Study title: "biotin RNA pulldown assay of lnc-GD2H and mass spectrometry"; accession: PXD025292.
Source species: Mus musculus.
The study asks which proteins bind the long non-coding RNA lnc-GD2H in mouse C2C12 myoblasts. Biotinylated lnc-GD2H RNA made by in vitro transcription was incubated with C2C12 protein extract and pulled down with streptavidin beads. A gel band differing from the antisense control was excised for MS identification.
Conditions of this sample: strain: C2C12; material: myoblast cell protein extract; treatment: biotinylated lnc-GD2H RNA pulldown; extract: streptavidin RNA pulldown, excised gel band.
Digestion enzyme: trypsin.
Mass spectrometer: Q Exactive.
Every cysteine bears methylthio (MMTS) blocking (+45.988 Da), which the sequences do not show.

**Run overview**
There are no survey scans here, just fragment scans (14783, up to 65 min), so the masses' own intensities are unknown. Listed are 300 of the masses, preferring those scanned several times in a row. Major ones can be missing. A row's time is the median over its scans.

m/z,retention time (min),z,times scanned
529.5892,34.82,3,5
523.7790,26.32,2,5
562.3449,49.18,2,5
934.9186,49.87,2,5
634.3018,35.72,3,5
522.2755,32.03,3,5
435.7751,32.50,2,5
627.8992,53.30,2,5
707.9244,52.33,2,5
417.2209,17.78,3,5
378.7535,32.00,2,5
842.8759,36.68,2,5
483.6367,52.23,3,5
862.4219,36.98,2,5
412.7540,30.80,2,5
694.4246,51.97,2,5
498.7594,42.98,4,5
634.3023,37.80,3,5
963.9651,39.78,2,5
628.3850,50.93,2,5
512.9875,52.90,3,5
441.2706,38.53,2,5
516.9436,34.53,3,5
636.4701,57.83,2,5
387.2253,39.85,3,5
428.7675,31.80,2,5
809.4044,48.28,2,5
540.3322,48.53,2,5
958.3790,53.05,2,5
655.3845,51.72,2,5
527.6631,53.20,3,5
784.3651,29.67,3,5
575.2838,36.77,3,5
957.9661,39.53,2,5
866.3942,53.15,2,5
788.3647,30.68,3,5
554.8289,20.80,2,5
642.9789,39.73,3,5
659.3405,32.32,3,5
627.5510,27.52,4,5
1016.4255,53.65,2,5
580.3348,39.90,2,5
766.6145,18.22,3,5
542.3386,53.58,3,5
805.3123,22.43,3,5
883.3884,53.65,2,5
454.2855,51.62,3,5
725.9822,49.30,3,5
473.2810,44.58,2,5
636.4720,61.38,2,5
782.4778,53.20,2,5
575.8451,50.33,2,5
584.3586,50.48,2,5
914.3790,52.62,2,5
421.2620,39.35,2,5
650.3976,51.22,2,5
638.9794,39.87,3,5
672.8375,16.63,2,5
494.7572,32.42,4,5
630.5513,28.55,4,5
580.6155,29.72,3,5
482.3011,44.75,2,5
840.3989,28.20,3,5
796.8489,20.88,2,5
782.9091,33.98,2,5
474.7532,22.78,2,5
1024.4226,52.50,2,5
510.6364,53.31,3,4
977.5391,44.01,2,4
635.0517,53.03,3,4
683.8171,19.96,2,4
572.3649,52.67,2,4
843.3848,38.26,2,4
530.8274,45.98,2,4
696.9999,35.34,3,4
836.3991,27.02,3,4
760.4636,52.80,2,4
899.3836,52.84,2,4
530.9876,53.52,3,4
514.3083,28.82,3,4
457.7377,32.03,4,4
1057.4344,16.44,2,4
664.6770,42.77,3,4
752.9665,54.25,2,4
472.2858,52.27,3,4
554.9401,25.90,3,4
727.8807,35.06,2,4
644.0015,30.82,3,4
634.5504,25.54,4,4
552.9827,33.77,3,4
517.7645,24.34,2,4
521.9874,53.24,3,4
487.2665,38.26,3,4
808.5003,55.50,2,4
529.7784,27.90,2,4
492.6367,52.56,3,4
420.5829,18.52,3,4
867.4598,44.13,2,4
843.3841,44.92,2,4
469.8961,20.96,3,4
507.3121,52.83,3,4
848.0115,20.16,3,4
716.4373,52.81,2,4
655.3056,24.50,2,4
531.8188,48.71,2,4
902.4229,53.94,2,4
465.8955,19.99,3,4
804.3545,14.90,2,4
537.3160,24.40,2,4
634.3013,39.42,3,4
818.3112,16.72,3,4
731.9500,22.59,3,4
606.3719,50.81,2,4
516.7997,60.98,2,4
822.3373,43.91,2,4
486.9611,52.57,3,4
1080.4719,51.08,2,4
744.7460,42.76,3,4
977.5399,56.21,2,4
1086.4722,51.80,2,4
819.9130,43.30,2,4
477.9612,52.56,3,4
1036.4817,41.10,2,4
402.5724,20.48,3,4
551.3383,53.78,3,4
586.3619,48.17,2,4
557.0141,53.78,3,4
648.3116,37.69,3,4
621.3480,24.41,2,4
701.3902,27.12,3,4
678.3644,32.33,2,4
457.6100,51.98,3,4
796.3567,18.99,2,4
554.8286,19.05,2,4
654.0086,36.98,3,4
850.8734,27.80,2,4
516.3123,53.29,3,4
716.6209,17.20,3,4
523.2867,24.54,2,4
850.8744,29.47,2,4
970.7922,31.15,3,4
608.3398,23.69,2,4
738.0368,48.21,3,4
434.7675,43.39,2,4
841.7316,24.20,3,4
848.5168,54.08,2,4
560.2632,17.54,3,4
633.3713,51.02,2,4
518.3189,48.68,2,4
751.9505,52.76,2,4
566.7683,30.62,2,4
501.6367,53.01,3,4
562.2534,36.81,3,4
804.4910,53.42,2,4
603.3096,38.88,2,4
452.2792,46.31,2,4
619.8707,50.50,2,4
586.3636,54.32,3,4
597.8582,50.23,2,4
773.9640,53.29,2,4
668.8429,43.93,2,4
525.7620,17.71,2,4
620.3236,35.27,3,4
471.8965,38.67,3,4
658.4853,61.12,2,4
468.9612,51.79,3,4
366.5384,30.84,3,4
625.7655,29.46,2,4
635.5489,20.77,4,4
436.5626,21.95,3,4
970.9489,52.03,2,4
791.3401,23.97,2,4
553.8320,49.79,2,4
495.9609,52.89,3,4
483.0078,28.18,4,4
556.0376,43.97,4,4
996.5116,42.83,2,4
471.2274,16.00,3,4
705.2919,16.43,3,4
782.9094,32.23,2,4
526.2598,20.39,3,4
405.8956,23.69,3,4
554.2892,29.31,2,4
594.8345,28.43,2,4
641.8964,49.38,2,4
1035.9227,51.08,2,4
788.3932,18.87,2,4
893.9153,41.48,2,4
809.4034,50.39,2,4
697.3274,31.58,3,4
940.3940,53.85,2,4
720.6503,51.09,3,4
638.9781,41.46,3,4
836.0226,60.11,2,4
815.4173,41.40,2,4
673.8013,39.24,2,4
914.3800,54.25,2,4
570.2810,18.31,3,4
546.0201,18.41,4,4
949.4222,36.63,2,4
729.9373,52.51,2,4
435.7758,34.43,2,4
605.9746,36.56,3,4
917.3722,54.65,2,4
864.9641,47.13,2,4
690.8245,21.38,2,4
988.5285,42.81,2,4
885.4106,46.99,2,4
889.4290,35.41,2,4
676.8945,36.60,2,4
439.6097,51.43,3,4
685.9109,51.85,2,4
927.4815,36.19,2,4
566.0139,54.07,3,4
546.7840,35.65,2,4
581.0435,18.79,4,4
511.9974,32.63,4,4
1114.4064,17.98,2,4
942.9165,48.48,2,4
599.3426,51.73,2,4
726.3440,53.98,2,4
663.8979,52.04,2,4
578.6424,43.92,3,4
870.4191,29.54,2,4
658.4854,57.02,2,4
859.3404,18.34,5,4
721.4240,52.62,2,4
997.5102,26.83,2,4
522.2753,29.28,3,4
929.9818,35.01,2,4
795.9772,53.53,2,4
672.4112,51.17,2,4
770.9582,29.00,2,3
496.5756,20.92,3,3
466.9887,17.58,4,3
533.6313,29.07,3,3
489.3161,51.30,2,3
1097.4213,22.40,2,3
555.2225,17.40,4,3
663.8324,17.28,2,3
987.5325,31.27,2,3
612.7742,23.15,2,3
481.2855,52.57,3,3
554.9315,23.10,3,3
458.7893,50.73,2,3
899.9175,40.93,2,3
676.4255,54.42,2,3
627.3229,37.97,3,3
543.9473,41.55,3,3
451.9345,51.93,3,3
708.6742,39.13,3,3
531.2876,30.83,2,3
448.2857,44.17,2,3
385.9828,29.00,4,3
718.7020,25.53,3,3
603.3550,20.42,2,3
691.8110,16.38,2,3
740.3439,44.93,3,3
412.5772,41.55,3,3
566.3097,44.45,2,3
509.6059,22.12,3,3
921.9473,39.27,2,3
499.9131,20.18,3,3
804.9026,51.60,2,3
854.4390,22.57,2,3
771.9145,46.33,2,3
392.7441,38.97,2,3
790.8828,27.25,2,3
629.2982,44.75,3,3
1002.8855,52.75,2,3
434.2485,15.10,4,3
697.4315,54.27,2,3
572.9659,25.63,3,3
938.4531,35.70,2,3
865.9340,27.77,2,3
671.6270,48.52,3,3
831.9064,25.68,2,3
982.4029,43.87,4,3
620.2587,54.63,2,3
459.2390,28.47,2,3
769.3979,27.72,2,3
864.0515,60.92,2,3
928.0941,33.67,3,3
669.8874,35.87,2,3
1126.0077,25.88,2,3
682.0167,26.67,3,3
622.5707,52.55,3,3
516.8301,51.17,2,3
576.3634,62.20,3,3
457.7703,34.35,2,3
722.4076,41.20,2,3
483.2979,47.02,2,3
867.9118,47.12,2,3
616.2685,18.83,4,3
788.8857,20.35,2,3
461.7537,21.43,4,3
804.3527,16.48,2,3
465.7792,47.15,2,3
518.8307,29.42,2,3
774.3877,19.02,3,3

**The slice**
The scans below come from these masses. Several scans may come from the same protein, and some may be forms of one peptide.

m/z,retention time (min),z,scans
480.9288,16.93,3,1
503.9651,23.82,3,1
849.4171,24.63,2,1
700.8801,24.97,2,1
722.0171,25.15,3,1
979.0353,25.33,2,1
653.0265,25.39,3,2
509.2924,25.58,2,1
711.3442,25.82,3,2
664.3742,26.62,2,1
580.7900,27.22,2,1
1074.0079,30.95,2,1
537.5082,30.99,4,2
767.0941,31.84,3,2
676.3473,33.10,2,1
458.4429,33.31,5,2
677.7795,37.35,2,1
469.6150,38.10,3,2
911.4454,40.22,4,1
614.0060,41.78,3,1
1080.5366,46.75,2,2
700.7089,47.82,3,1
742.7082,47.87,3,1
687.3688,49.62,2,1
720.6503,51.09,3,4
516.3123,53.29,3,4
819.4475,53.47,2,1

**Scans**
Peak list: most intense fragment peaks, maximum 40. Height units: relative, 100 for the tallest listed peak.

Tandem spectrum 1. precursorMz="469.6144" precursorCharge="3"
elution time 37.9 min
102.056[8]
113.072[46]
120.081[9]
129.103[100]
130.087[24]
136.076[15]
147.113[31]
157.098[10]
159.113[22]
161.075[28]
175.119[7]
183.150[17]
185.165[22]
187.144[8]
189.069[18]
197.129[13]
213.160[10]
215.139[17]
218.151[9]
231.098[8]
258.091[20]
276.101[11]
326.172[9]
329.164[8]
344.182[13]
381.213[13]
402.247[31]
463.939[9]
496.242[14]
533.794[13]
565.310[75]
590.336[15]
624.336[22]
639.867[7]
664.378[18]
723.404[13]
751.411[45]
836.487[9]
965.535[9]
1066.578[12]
Peak assignments: y1 +K (147.113), y10(2+) (590.336), y11(2+) +V (639.867), y1-H2O (129.103), y1-NH3 (130.087), b3-NH3 (326.172), prec-NH3(3+) (463.939), imm(E) (102.056), imm(Y) (136.076)
ID: KVN(deam)IIVYATKEK (likely, 65%)

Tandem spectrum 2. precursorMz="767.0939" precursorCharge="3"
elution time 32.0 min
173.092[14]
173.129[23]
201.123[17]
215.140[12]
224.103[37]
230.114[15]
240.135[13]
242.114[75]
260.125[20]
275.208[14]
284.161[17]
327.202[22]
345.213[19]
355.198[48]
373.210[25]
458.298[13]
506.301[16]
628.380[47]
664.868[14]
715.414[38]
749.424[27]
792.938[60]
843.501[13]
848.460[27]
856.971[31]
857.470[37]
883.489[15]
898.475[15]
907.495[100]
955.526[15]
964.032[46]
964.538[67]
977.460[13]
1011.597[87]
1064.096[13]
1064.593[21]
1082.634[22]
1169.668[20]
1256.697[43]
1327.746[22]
Peak assignments: y2 +KK (275.208), y6 (628.380), y7 +S (715.414), y8 +K (843.501), y10 +PA (1011.597), y10(2+) (506.301), y11 +A (1082.634), y12 +S (1169.668), y13 +S (1256.697), y14 +A (1327.746), y16(2+) +GL (749.424), y18(2+) +QS (856.971), y19(2+) +T (907.495), y20(2+) +L (964.032), y22(2+) +SL (1064.096), b2 +AT (173.092), b3 +S (260.125), b4 +L (373.210), b17(2+) (792.938), y18-NH3(2+) (848.460), b3-H2O (242.114), b4-H2O (355.198), a4 (345.213), int. SL-CO (173.129), int. SL (201.123), int. LT (215.140), int. TQ (230.114), int. APA (240.135), y18(2+)+i (857.470), y20(2+)+i (964.538), y22(2+)+i (1064.593)
ID: ATSLLTQSGLASSAPAKSPGAQKK (confident, 99%)

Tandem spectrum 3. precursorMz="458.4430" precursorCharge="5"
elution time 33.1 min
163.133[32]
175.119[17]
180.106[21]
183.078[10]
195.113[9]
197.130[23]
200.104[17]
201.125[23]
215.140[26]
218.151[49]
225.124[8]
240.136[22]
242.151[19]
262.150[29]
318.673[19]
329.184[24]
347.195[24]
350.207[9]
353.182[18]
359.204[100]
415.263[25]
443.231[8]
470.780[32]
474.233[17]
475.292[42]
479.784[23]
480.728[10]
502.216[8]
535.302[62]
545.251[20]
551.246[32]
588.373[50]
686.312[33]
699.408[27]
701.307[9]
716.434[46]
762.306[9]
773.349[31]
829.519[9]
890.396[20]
Peak assignments: -
ID: unknown

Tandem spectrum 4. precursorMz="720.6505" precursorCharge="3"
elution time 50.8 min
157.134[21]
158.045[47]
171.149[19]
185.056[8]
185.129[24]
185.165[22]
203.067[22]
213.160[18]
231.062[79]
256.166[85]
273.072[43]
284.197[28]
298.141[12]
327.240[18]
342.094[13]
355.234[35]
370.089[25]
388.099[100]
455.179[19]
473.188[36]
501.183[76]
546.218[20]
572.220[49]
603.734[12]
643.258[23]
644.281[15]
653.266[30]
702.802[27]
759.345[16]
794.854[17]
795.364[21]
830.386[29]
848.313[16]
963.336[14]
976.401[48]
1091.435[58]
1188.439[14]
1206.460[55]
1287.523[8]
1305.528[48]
Peak assignments: -
ID: not identified

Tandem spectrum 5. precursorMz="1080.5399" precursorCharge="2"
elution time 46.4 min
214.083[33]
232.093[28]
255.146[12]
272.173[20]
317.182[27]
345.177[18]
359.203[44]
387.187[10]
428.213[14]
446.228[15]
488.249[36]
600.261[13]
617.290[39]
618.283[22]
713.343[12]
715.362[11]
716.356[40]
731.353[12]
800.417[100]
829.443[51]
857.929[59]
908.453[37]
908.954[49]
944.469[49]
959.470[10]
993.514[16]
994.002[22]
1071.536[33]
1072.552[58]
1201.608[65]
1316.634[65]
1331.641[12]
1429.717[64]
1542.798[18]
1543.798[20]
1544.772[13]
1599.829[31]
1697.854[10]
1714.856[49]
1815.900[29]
Peak assignments: y2 +PR (272.173), y3 +S (359.203), y4 +E (488.249), y5 +E (617.290), y6 +V (716.356), y7 +I (829.443), y8 +D (944.469), y9 +K (1072.552), y10 +E (1201.608), y11 +D (1316.634), y12 +L (1429.717), y12(2+) (715.362), y13 +I (1542.798), y14 +G (1599.829), y14(2+) (800.417), y15 +N(deam) (1714.856), y15(2+) (857.929), y16 +T (1815.900), y16(2+) (908.453), y18(2+) +GL (993.514), b3 +SSG (232.093), b4 +L (345.177), b5 +T (446.228), b8 +N(deam)GI (731.353), b10 +LD (959.470), b13 +EKD (1331.641), b15 +IV (1543.798), y2-NH3 (255.146), b3-H2O (214.083), b5-H2O (428.213), b7-H2O (600.261), b8-H2O (713.343), a4 (317.182), prec-H2O(2+) (1071.536), int. GLTN(deam) (387.187), y16(2+)+i (908.954)
ID: SSGLTN(deam)GILDEKDIVEESPR (confident, 99%)

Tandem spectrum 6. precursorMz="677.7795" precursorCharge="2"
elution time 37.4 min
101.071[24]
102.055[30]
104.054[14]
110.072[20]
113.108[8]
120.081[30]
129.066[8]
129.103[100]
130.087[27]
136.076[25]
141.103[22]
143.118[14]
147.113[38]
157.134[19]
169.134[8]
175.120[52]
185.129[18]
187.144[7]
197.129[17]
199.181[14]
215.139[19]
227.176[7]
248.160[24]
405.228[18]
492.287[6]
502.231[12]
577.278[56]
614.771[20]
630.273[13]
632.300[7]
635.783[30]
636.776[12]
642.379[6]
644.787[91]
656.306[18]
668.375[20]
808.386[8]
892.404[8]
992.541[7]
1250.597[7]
Peak assignments: -
ID: no peptide assigned

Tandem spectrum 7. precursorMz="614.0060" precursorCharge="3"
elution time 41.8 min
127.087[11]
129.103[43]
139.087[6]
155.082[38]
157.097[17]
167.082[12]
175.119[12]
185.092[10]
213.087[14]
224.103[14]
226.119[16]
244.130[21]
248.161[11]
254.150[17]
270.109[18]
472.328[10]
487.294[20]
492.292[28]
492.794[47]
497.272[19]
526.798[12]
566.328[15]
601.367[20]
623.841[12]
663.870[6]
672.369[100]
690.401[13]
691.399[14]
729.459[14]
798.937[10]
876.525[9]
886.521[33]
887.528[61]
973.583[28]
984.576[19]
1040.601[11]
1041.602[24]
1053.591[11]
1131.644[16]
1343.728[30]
Peak assignments: y1 +R (175.119), y4 +ALL (472.328), y5 +E (601.367), y6 +K (729.459), y7 +F (876.525), y8 +P (973.583), y8(2+) (487.294), y10 +SA (1131.644), y10(2+) (566.328), y11(2+) +N(deam) (623.841), y12 +P (1343.728), y12(2+) (672.369), y15(2+) +PGV (798.937), b2 +KD (244.130), b5 +PGV (497.272), b2-H2O (226.119), int. PG-CO (127.087), int. GV-CO (129.103), int. PG (155.082), int. GV (157.097), int. DP-CO (185.092), int. DP (213.087), int. PGV (254.150), int. DPG (270.109)
ID: KDPGVPN(deam)SAPFKEALLR (confident, 99%)

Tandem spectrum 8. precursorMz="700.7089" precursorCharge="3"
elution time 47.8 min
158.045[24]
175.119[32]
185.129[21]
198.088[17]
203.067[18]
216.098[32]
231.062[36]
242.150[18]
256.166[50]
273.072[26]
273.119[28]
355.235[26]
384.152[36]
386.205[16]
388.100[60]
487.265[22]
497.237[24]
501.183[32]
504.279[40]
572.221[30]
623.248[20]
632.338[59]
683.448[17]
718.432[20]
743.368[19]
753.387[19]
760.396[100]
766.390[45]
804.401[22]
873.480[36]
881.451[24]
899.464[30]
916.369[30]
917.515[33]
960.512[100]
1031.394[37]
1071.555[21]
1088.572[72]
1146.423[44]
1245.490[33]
Peak assignments: y1 +R (175.119), y4 +SIE (504.279), y5 +Q (632.338), y6 +Q (760.396), y7 +I (873.480), y8 +S (960.512), y9 +Q (1088.572), b7(2+) (386.205), b8 +Q (899.464), y6-NH3 (743.368), y9-NH3 (1071.555), b4-H2O (384.152), b5-H2O (497.237), b7-H2O (753.387), b8-H2O (881.451), int. SQ-H2O (198.088), int. SQ (216.098), int. QL (242.150), int. GSQ (273.119)
ID: EGSQLKQQIQSIQQSIER (confident, 99%)

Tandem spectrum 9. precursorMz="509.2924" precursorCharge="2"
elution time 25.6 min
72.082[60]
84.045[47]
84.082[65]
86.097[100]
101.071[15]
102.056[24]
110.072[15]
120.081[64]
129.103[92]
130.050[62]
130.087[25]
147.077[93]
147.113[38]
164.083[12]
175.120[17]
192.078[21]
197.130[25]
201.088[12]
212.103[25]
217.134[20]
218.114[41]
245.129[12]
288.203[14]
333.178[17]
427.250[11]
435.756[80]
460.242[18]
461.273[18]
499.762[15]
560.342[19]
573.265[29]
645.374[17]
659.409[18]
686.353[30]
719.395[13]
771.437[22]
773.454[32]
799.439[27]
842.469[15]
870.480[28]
Peak assignments: y1 +K (147.113), y3 +GE (333.178), y4 +K (461.273), y5 +V (560.342), y6 +V (659.409), y7 +N (773.454), y8(2+) +P (435.756), b2 +FP (245.129), y1-H2O (129.103), y1-NH3 (130.087), a2 (217.134), imm(V) (72.082), imm(E-H2O) (84.045), imm(K-NH3) (84.082), imm(E) (102.056), imm(F) (120.081)
ID: FPNVVKGEK (confident, 99%)

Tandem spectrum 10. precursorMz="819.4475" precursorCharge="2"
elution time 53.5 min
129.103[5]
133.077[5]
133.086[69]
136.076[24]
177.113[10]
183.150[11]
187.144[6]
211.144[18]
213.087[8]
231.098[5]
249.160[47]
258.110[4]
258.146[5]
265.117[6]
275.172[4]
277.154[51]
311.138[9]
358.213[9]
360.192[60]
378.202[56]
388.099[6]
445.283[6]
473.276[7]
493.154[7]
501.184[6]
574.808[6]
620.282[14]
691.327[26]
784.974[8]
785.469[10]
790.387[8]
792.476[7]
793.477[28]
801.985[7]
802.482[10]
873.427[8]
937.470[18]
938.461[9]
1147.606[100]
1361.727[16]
Peak assignments: -
ID: no reliable match

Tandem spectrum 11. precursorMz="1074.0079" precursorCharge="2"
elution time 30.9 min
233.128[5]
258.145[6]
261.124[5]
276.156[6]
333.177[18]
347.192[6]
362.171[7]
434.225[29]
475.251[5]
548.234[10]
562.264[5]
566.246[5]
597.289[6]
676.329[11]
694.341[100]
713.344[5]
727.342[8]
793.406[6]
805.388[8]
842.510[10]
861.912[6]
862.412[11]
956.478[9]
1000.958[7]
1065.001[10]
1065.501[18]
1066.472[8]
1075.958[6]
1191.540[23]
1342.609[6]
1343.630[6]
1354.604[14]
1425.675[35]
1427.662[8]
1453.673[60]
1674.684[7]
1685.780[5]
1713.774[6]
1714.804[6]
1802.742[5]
Peak assignments: y2 +EK (276.156), y3 +G (333.177), y4 +T (434.225), y5 +Y (597.289), y6 +P (694.341), y7 +V (793.406), y8 +Y (956.478), y11 +RDD (1342.609), y14(2+) +HKD (861.912), b5 (562.264), b7 +KD (805.388), b10 +RDD (1191.540), b11 +Y (1354.604), b12 +V (1453.673), b12(2+) (727.342), b14 +PY (1713.774), b17(2+) +TGE (1000.958), y2-H2O (258.145), y6-H2O (676.329), a12 (1425.675), prec-H2O(2+) (1065.001), prec-NH3(2+) (1065.501), int. PY-CO (233.128), int. PY (261.124), int. PYT (362.171), int. PYTGE (548.234), y14(2+)+i (862.412)
ID: (pyro)-QALEHKDRDDYVPYTGEK (confident, 99%)

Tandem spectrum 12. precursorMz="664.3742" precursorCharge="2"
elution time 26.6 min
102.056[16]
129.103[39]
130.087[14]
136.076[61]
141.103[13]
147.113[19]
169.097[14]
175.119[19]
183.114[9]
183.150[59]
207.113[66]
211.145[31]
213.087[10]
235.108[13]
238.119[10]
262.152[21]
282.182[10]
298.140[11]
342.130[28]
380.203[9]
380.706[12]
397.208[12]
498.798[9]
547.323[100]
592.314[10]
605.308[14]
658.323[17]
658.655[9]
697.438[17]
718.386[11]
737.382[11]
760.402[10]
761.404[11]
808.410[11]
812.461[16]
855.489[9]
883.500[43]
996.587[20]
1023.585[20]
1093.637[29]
Peak assignments: y1 +K (147.113), y6 (697.438), y7 +D (812.461), y8 +A (883.500), y9 +L (996.587), y9(2+) (498.798), y10 +P (1093.637), y10(2+) (547.323), b2 +AY (235.108), y1-H2O (129.103), y1-NH3 (130.087), a2 (207.113), int. PL-CO (183.150), int. PL (211.145), int. PLA (282.182), int. PLAD (397.208), int. PLADAH (605.308), imm(Y) (136.076)
ID: AYPLADAHLTKK (confident, 99%)

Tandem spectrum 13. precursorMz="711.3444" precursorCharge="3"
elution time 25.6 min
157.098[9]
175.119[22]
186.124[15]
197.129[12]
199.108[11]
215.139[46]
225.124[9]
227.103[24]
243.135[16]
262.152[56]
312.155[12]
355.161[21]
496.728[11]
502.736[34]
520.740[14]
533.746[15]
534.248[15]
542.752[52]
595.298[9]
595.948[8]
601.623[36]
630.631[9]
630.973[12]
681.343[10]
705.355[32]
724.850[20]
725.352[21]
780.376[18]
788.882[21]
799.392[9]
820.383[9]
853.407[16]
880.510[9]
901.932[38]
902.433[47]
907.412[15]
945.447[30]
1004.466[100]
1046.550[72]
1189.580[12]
Peak assignments: y1 +R (175.119), y7 (705.355), y8 +D (820.383), y9 +S (907.412), y10 +P (1004.466), y10(2+) (502.736), y12 +GK (1189.580), y12(2+) (595.298), y14(2+) +TA (681.343), y15(2+) +S (724.850), y16(2+) +Q (788.882), y17(2+) +E (853.407), y18(2+) +P (901.932), y18(3+) (601.623), y19(2+) +S (945.447), y19(3+) (630.631), b2 +EL (243.135), y16-NH3(2+) (780.376), b2-H2O (225.124), b3-H2O (312.155), a2 (215.139), int. GK (186.124), int. PE-CO (199.108), int. PE (227.103), int. PEQ (355.161), y15(2+)+i (725.352), y18(2+)+i (902.433)
ID: ELSPEQSTAGKPSDGSSALDR (confident, 99%)

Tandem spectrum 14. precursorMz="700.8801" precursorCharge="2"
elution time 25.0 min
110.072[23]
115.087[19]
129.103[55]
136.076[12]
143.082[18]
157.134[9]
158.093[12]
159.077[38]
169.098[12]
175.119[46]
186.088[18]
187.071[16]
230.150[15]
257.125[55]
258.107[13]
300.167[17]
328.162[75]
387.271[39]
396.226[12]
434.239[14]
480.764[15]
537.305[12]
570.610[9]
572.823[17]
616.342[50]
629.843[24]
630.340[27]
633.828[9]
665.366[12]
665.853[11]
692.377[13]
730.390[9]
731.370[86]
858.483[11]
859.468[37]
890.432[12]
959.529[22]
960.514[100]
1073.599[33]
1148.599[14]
Peak assignments: y1 +R (175.119), y3 +LV (387.271), y5 +ND (616.342), y6 +N(deam) (731.370), y7 +K (859.468), y8 +T (960.514), y8(2+) (480.764), y9 +I (1073.599), y9(2+) (537.305), y10(2+) +A (572.823), y11(2+) +N (629.843), y12(2+) +A (665.366), b2 +AA (143.082), b3 +N (257.125), b4 +A (328.162), y1-NH3 (158.093), a2 (115.087), a4 (300.167), int. AN (186.088), int. TK (230.150), y11(2+)+i (630.340)
ID: AANAITKN(deam)NDLVR (probable, 95%)

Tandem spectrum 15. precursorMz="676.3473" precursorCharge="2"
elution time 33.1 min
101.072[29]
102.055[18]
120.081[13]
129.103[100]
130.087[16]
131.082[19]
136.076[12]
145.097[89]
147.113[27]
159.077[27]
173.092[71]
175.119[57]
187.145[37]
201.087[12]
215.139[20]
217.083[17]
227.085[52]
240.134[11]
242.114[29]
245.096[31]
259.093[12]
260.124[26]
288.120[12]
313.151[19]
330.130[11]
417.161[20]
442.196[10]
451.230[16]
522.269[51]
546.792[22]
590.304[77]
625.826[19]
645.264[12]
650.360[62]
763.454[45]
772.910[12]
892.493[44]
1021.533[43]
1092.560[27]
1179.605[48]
Peak assignments: y1 +R (175.119), y3 +FE (451.230), y4 +A (522.269), y5 +K (650.360), y6 +I (763.454), y7 +E (892.493), y8 +E (1021.533), y9 +A (1092.560), y9(2+) (546.792), y10 +S (1179.605), y10(2+) (590.304), y11(2+) +A (625.826), b2 +TA (173.092), b3 +S (260.124), b3-H2O (242.114), b4-H2O (313.151), b5-H2O (442.196), a2 (145.097), int. AS-CO (131.082), int. AS (159.077), int. AE (201.087), int. EE (259.093), int. SAE (288.120), int. AEE (330.130), int. SAEE (417.161), imm(E) (102.055), imm(F) (120.081)
ID: TASAEEIKAFER (confident, 99%)

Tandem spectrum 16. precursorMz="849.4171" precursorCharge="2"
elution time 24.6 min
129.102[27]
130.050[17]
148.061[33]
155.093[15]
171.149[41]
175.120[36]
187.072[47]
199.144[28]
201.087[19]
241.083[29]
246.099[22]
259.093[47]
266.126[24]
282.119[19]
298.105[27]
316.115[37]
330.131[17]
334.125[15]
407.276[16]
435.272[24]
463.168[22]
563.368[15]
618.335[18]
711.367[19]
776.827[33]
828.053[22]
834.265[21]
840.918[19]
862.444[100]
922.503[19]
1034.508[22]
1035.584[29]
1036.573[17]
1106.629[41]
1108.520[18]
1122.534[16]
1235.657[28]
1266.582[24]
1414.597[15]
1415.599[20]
Peak assignments: y1 +E (148.061), y3 +GE (334.125), y4 +E (463.168), b2 +VV (199.144), b4 +VH (435.272), b5 +K (563.368), b8 +ETE (922.503), b9 +L (1035.584), b10 +A (1106.629), b11 +E (1235.657), b11(2+) (618.335), b13(2+) +EG (711.367), y1-H2O (130.050), y2-H2O (259.093), y3-H2O (316.115), a2 (171.149), a4 (407.276), int. EG (187.072), int. AE (201.087), int. AEE (330.131)
ID: VVVHKETELAEEGEE (confident, 99%)

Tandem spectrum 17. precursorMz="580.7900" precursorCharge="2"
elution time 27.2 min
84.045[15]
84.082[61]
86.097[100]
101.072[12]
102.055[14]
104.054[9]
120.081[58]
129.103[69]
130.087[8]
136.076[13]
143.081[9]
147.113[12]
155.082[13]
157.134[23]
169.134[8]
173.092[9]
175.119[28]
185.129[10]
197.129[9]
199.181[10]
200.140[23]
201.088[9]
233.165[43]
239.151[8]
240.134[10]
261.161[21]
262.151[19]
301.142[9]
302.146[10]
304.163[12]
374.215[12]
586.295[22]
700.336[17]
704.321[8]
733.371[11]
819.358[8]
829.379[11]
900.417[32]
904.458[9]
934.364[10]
Peak assignments: y1 +R (175.119), y2 +S (262.151), y8 (904.458), a1 (101.072), imm(Q-NH3) (84.045), imm(L/I) (86.097)
ID: QQLQAQSDSR (possible, 55%)

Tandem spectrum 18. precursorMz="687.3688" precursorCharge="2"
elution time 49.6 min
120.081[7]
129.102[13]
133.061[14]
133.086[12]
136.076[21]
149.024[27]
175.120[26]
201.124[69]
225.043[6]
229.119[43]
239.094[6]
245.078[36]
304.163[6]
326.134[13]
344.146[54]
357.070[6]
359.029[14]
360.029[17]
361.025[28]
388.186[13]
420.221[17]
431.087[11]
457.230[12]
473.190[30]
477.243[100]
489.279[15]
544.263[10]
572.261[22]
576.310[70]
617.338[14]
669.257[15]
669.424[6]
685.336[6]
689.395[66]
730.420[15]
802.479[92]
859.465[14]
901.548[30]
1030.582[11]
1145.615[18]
Peak assignments: y1 +R (175.120), y2 +E (304.163), y4 +KG (489.279), y5 +S (576.310), y6 +L (689.395), y7 +L (802.479), b4 (572.261), b5 +L (685.336), a4 (544.263), imm(Y) (136.076)
ID: RHDYLLSKGER (likely, 80%); alternatively RHYDLLSKGER (unlikely, 15%)
Two adjacent residues could be the other way round.

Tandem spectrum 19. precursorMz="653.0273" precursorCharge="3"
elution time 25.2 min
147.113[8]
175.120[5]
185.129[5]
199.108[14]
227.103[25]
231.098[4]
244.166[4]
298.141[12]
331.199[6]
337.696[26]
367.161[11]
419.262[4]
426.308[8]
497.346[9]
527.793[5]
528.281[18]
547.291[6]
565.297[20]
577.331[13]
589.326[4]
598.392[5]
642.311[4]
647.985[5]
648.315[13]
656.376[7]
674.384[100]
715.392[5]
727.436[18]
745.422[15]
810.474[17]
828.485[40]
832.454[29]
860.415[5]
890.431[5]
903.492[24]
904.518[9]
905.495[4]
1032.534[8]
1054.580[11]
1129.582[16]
Peak assignments: y1 +K (147.113), y4 +SGK (419.262), y6 +GT (577.331), y7 +P (674.384), y7(2+) (337.696), y8 +A (745.422), y9 +S (832.454), y10 +A (903.492), y11 +E (1032.534), y12 +P (1129.582), y12(2+) (565.297), b4 (426.308), b5 +A (497.346), b6 +T (598.392), b7 +E (727.436), b8 +T (828.485), b10 +PE (1054.580), b10(2+) (527.793), y7-H2O (656.376), b8-H2O (810.474), int. AL (185.129), int. TP (199.108), int. PE (227.103), int. TE (231.098), int. PEA (298.141), int. PGTSGK (528.281)
ID: KALLATETPEASAPGTSGKK (confident, 99%)

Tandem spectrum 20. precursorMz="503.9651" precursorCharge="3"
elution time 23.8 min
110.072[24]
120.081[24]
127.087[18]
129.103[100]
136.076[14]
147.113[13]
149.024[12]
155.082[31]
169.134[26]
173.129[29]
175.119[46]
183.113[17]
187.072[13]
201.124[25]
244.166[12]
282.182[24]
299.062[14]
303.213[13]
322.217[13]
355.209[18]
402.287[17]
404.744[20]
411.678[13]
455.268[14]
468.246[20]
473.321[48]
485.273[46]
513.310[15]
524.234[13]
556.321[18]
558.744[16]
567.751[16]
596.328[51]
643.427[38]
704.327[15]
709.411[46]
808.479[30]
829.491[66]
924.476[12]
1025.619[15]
Peak assignments: y1 +R (175.119), y2 +K (303.213), y3 +V (402.287), y4 +A (473.321), y6 +GL (643.427), y6(2+) (322.217), y8 +GE (829.491), y10 +PV (1025.619), y10(2+) (513.310), b4 (485.273), b9 (924.476), b4-NH3 (468.246)
ID: KVEQPVGEGLAVKR (confident, 99%)

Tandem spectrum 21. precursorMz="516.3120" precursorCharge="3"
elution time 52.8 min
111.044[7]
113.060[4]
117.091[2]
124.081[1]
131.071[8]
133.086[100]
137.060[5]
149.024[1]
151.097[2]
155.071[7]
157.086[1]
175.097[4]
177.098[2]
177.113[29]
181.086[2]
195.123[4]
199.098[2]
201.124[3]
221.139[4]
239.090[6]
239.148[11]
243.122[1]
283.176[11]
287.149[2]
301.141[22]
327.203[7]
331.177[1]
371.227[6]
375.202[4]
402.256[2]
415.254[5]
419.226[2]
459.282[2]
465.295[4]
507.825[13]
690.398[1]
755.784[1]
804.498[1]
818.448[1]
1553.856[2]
Peak assignments: -
ID: unassigned

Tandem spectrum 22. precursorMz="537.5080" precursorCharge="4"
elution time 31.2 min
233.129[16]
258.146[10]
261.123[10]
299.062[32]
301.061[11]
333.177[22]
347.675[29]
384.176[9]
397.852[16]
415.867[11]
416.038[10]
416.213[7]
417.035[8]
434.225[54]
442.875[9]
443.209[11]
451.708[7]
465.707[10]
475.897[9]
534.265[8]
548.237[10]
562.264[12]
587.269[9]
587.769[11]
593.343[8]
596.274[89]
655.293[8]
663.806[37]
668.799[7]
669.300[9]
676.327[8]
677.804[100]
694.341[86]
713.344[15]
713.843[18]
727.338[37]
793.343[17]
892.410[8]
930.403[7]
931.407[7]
Same neutral mass as scan 11, in a different charge state and at about the same time. The peaks in common include scan 11's b5, b12(2+), y3, y4 and y6.
Peak assignments: y3 +GEK (333.177), y4 +T (434.225), y6 +PY (694.341), y6(2+) (347.675), b5 (562.264), b10(2+) (596.274), b10(3+) (397.852), b11(2+) +Y (677.804), b12(2+) +V (727.338), y2-H2O (258.146), y4-H2O (416.213), y6-H2O (676.327), b10-H2O(2+) (587.269), b11-H2O(2+) (668.799), b11-NH3(2+) (669.300), a5 (534.265), int. PY-CO (233.129), int. PY (261.123), int. PYTGE (548.237), b10-H2O(2+)+i (587.769)
ID: (pyro)-QALEHKDRDDYVPYTGEK (probable, 90%)

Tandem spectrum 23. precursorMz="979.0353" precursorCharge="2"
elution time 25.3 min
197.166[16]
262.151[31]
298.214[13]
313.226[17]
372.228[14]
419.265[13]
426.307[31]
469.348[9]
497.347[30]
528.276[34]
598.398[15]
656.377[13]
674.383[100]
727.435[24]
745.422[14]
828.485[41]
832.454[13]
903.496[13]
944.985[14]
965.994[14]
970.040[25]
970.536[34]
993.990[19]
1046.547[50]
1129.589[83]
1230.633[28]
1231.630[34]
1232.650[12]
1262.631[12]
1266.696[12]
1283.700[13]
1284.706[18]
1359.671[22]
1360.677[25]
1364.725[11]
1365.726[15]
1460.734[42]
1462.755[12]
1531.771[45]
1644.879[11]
The same neutral mass as scan 19, at another charge and at about the same time. The peaks in common include that scan's b7, b8, y4, y7, y8, y9, y10 and y12.
Peak assignments: y4 (419.265), y7 +PGT (674.383), y8 +A (745.422), y9 +S (832.454), y10 +A (903.496), y12 +PE (1129.589), y13 +T (1230.633), y14 +E (1359.671), y15 +T (1460.734), y16 +A (1531.771), b3 +KAL (313.226), b4 +L (426.307), b5 +A (497.347), b6 +T (598.398), b7 +E (727.435), b8 +T (828.485), b13 (1283.700), y7-H2O (656.377), prec-H2O(2+) (970.040), prec-NH3(2+) (970.536), int. ALL (298.214), int. PGTSGK (528.276), y13+i (1231.630), b13+i (1284.706), y14+i (1360.677)
ID: KALLATETPEASAPGTSGKK (confident, 99%)

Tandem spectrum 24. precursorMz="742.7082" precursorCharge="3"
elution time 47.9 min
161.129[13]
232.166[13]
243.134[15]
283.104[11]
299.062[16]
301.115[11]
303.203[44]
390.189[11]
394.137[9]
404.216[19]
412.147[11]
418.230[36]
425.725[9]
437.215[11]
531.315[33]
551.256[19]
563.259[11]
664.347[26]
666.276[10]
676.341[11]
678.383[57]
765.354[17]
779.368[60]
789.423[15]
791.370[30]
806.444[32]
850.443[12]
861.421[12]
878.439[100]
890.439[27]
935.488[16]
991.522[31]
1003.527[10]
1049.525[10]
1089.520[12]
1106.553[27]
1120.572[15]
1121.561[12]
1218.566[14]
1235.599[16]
Peak assignments: -
ID: unassigned

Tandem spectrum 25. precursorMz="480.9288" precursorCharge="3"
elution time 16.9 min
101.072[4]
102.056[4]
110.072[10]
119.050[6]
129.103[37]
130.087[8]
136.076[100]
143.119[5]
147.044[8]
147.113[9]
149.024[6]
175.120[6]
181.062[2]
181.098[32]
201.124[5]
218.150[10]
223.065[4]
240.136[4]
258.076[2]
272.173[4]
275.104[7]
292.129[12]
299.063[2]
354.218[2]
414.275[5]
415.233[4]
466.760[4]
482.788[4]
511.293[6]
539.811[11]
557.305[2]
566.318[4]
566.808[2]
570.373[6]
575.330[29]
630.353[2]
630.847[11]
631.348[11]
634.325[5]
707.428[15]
Peak assignments: y1 +K (147.113), y2 +A (218.150), y4 +PV (414.275), y5 +R (570.373), y6 +H (707.428), y6(2+) (354.218), y9(2+) +SGI (482.788), y10(2+) +G (511.293), y11(2+) +G (539.811), y12(2+) +A (575.330), b2 +YQ (292.129), y1-H2O (129.103), y1-NH3 (130.087), y2-NH3 (201.124), y12-H2O(2+) (566.318), y12-NH3(2+) (566.808), y13-H2O(2+) (630.353), y13-NH3(2+) (630.847), b2-NH3 (275.104), imm(Q) (101.072), imm(H) (110.072), imm(Y) (136.076), y13-NH3(2+)+i (631.348)
ID: YQAGGSGIHRPVAK (confident, 99%)

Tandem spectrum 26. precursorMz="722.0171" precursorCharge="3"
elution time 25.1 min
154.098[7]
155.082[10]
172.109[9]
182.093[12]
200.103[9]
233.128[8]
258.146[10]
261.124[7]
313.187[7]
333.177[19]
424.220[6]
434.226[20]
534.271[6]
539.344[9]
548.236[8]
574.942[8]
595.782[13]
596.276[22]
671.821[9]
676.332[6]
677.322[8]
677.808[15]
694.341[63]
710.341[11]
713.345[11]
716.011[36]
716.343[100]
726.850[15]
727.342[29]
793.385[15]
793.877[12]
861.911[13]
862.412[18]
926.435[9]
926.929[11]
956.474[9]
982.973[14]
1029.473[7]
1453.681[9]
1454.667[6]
Against scan 22, the neutral mass is about 17.03 Da heavier. Shared peaks include scan 22's y3, y4 and y6.
Peak assignments: y3 +GEK (333.177), y4 +T (434.226), y6 +PY (694.341), y8 +YV (956.474), y11(2+) +RDD (671.821), y13(2+) +KD (793.385), y14(2+) +H (861.911), y15(2+) +E (926.435), y16(2+) +L (982.973), b2 +QA (200.103), b3 +L (313.187), y2-H2O (258.146), y6-H2O (676.332), y6-NH3 (677.322), b2-H2O (182.093), b4-H2O (424.220), b10-H2O(2+) (595.782), b10-NH3(2+) (596.276), b11-NH3(2+) (677.808), b12-NH3 (1453.681), b12-H2O(2+) (726.850), b12-NH3(2+) (727.342), a2 (172.109), prec-H2O(3+) (716.011), prec-NH3(3+) (716.343), int. PY-CO (233.128), int. PY (261.124), int. PYTGE (548.236), y14(2+)+i (862.412), y15(2+)+i (926.929)
ID: QALEHKDRDDYVPYTGEK (confident, 99%)

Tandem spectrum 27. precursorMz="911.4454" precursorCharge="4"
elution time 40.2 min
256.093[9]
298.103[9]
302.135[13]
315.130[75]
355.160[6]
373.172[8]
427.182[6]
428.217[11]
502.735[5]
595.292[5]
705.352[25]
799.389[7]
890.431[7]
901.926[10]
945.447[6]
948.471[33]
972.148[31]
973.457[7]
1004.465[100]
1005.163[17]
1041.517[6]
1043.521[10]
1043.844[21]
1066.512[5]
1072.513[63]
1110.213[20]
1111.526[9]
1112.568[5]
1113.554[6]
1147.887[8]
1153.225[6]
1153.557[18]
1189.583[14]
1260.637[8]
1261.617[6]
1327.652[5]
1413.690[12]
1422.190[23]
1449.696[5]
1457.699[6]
Relative to scan 13, this peptide measures about 1510.74 Da heavier. The peaks in common include that scan's y7, y10, y10(2+), y12, y12(2+), y18(2+) and y19(2+).
Peak assignments: y7 (705.352), y10 +PSD (1004.465), y10(2+) (502.735), y12 +GK (1189.583), y12(2+) (595.292), y13 +A (1260.637), y18(2+) (901.926), y19(2+) +S (945.447), y21(2+) +EL (1066.512), y27(2+) (1422.190), y27(3+) (948.471), y28(2+) +A (1457.699), y28(3+) (972.148), y29(3+) +V (1005.163), y31(3+) +SD (1072.513), y32(3+) +I (1110.213), y33(3+) +E (1153.225), b3 +NAE (315.130), b4 +I (428.217), y27-NH3(2+) (1413.690), b3-NH3 (298.103), int. SDV (302.135), int. PEQ (355.160), int. SDVA (373.172), y33(3+)+i (1153.557)
ID: NAEISDVAPVEETRELSPEQSTAGKPSDGSSALDR (probable, 90%)

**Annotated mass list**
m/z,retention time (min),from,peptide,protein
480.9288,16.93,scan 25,YQAGGSGIHRPVAK,Rrp12
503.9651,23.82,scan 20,KVEQPVGEGLAVKR,Knop1
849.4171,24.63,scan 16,VVVHKETELAEEGEE,Epb41l2
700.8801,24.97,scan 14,AANAITKN(deam)NDLVR,Tmod3
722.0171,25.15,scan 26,QALEHKDRDDYVPYTGEK,Tmod3
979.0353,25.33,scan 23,KALLATETPEASAPGTSGKK,Rsl1d1
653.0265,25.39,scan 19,KALLATETPEASAPGTSGKK,Rsl1d1
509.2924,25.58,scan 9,FPNVVKGEK,Tmod3
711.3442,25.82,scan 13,ELSPEQSTAGKPSDGSSALDR,Gnl3
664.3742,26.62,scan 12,AYPLADAHLTKK,Snu13
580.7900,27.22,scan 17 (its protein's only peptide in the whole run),QQLQAQSDSR (uncertain),"Rab44, if the peptide is right (rests on one peptide)"
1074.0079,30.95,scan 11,(pyro)-QALEHKDRDDYVPYTGEK,Tmod3
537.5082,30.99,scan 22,(pyro)-QALEHKDRDDYVPYTGEK,Tmod3
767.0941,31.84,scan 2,ATSLLTQSGLASSAPAKSPGAQKK,Rsl1d1
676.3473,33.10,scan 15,TASAEEIKAFER,Plaa
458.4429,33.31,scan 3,unlabelled,-
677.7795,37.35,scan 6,unlabelled,-
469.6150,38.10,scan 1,KVN(deam)IIVYATKEK (uncertain),"Mki67, if the peptide is right"
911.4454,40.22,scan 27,NAEISDVAPVEETRELSPEQSTAGKPSDGSSALDR,Gnl3
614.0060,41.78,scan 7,KDPGVPN(deam)SAPFKEALLR,Gnl3
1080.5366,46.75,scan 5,SSGLTN(deam)GILDEKDIVEESPR,Gnl3
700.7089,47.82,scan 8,EGSQLKQQIQSIQQSIER,Snu13
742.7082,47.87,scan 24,unlabelled,-
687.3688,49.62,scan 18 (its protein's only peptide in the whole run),RHDYLLSKGER (uncertain),"Tdo2, if the peptide is right (rests on one peptide)"
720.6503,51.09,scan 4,unlabelled,-
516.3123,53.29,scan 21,"probably an ethoxylated polymer, in a series 44.026 Da apart in neutral mass",-
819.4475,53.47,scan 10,unlabelled,-

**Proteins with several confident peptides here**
- Scans 2, 19 and 23: 2 peptides of Ribosomal L1 domain-containing protein 1 (Rsl1d1, Q8BVY0). These scans cover residues 309-332 and 392-411 of its 452 residues.
- Scans 5, 7, 13 and 27: 4 peptides of Guanine nucleotide-binding protein-like 3 (Gnl3, Q8CI11). These scans cover residues 46-62, 451-470 and 489-523 of its 538 residues.
- Scans 8 and 12: 2 peptides of NHP2-like protein 1 (Snu13, Q9D0T1). These scans cover residues 10-21 and 108-125 of its 128 residues.
- Scans 9, 11, 14, 22 and 26: 3 peptides of Tropomodulin-3 (Tmod3, Q9JHJ0). These scans cover residues 76-93, 164-172 and 331-343 of its 352 residues.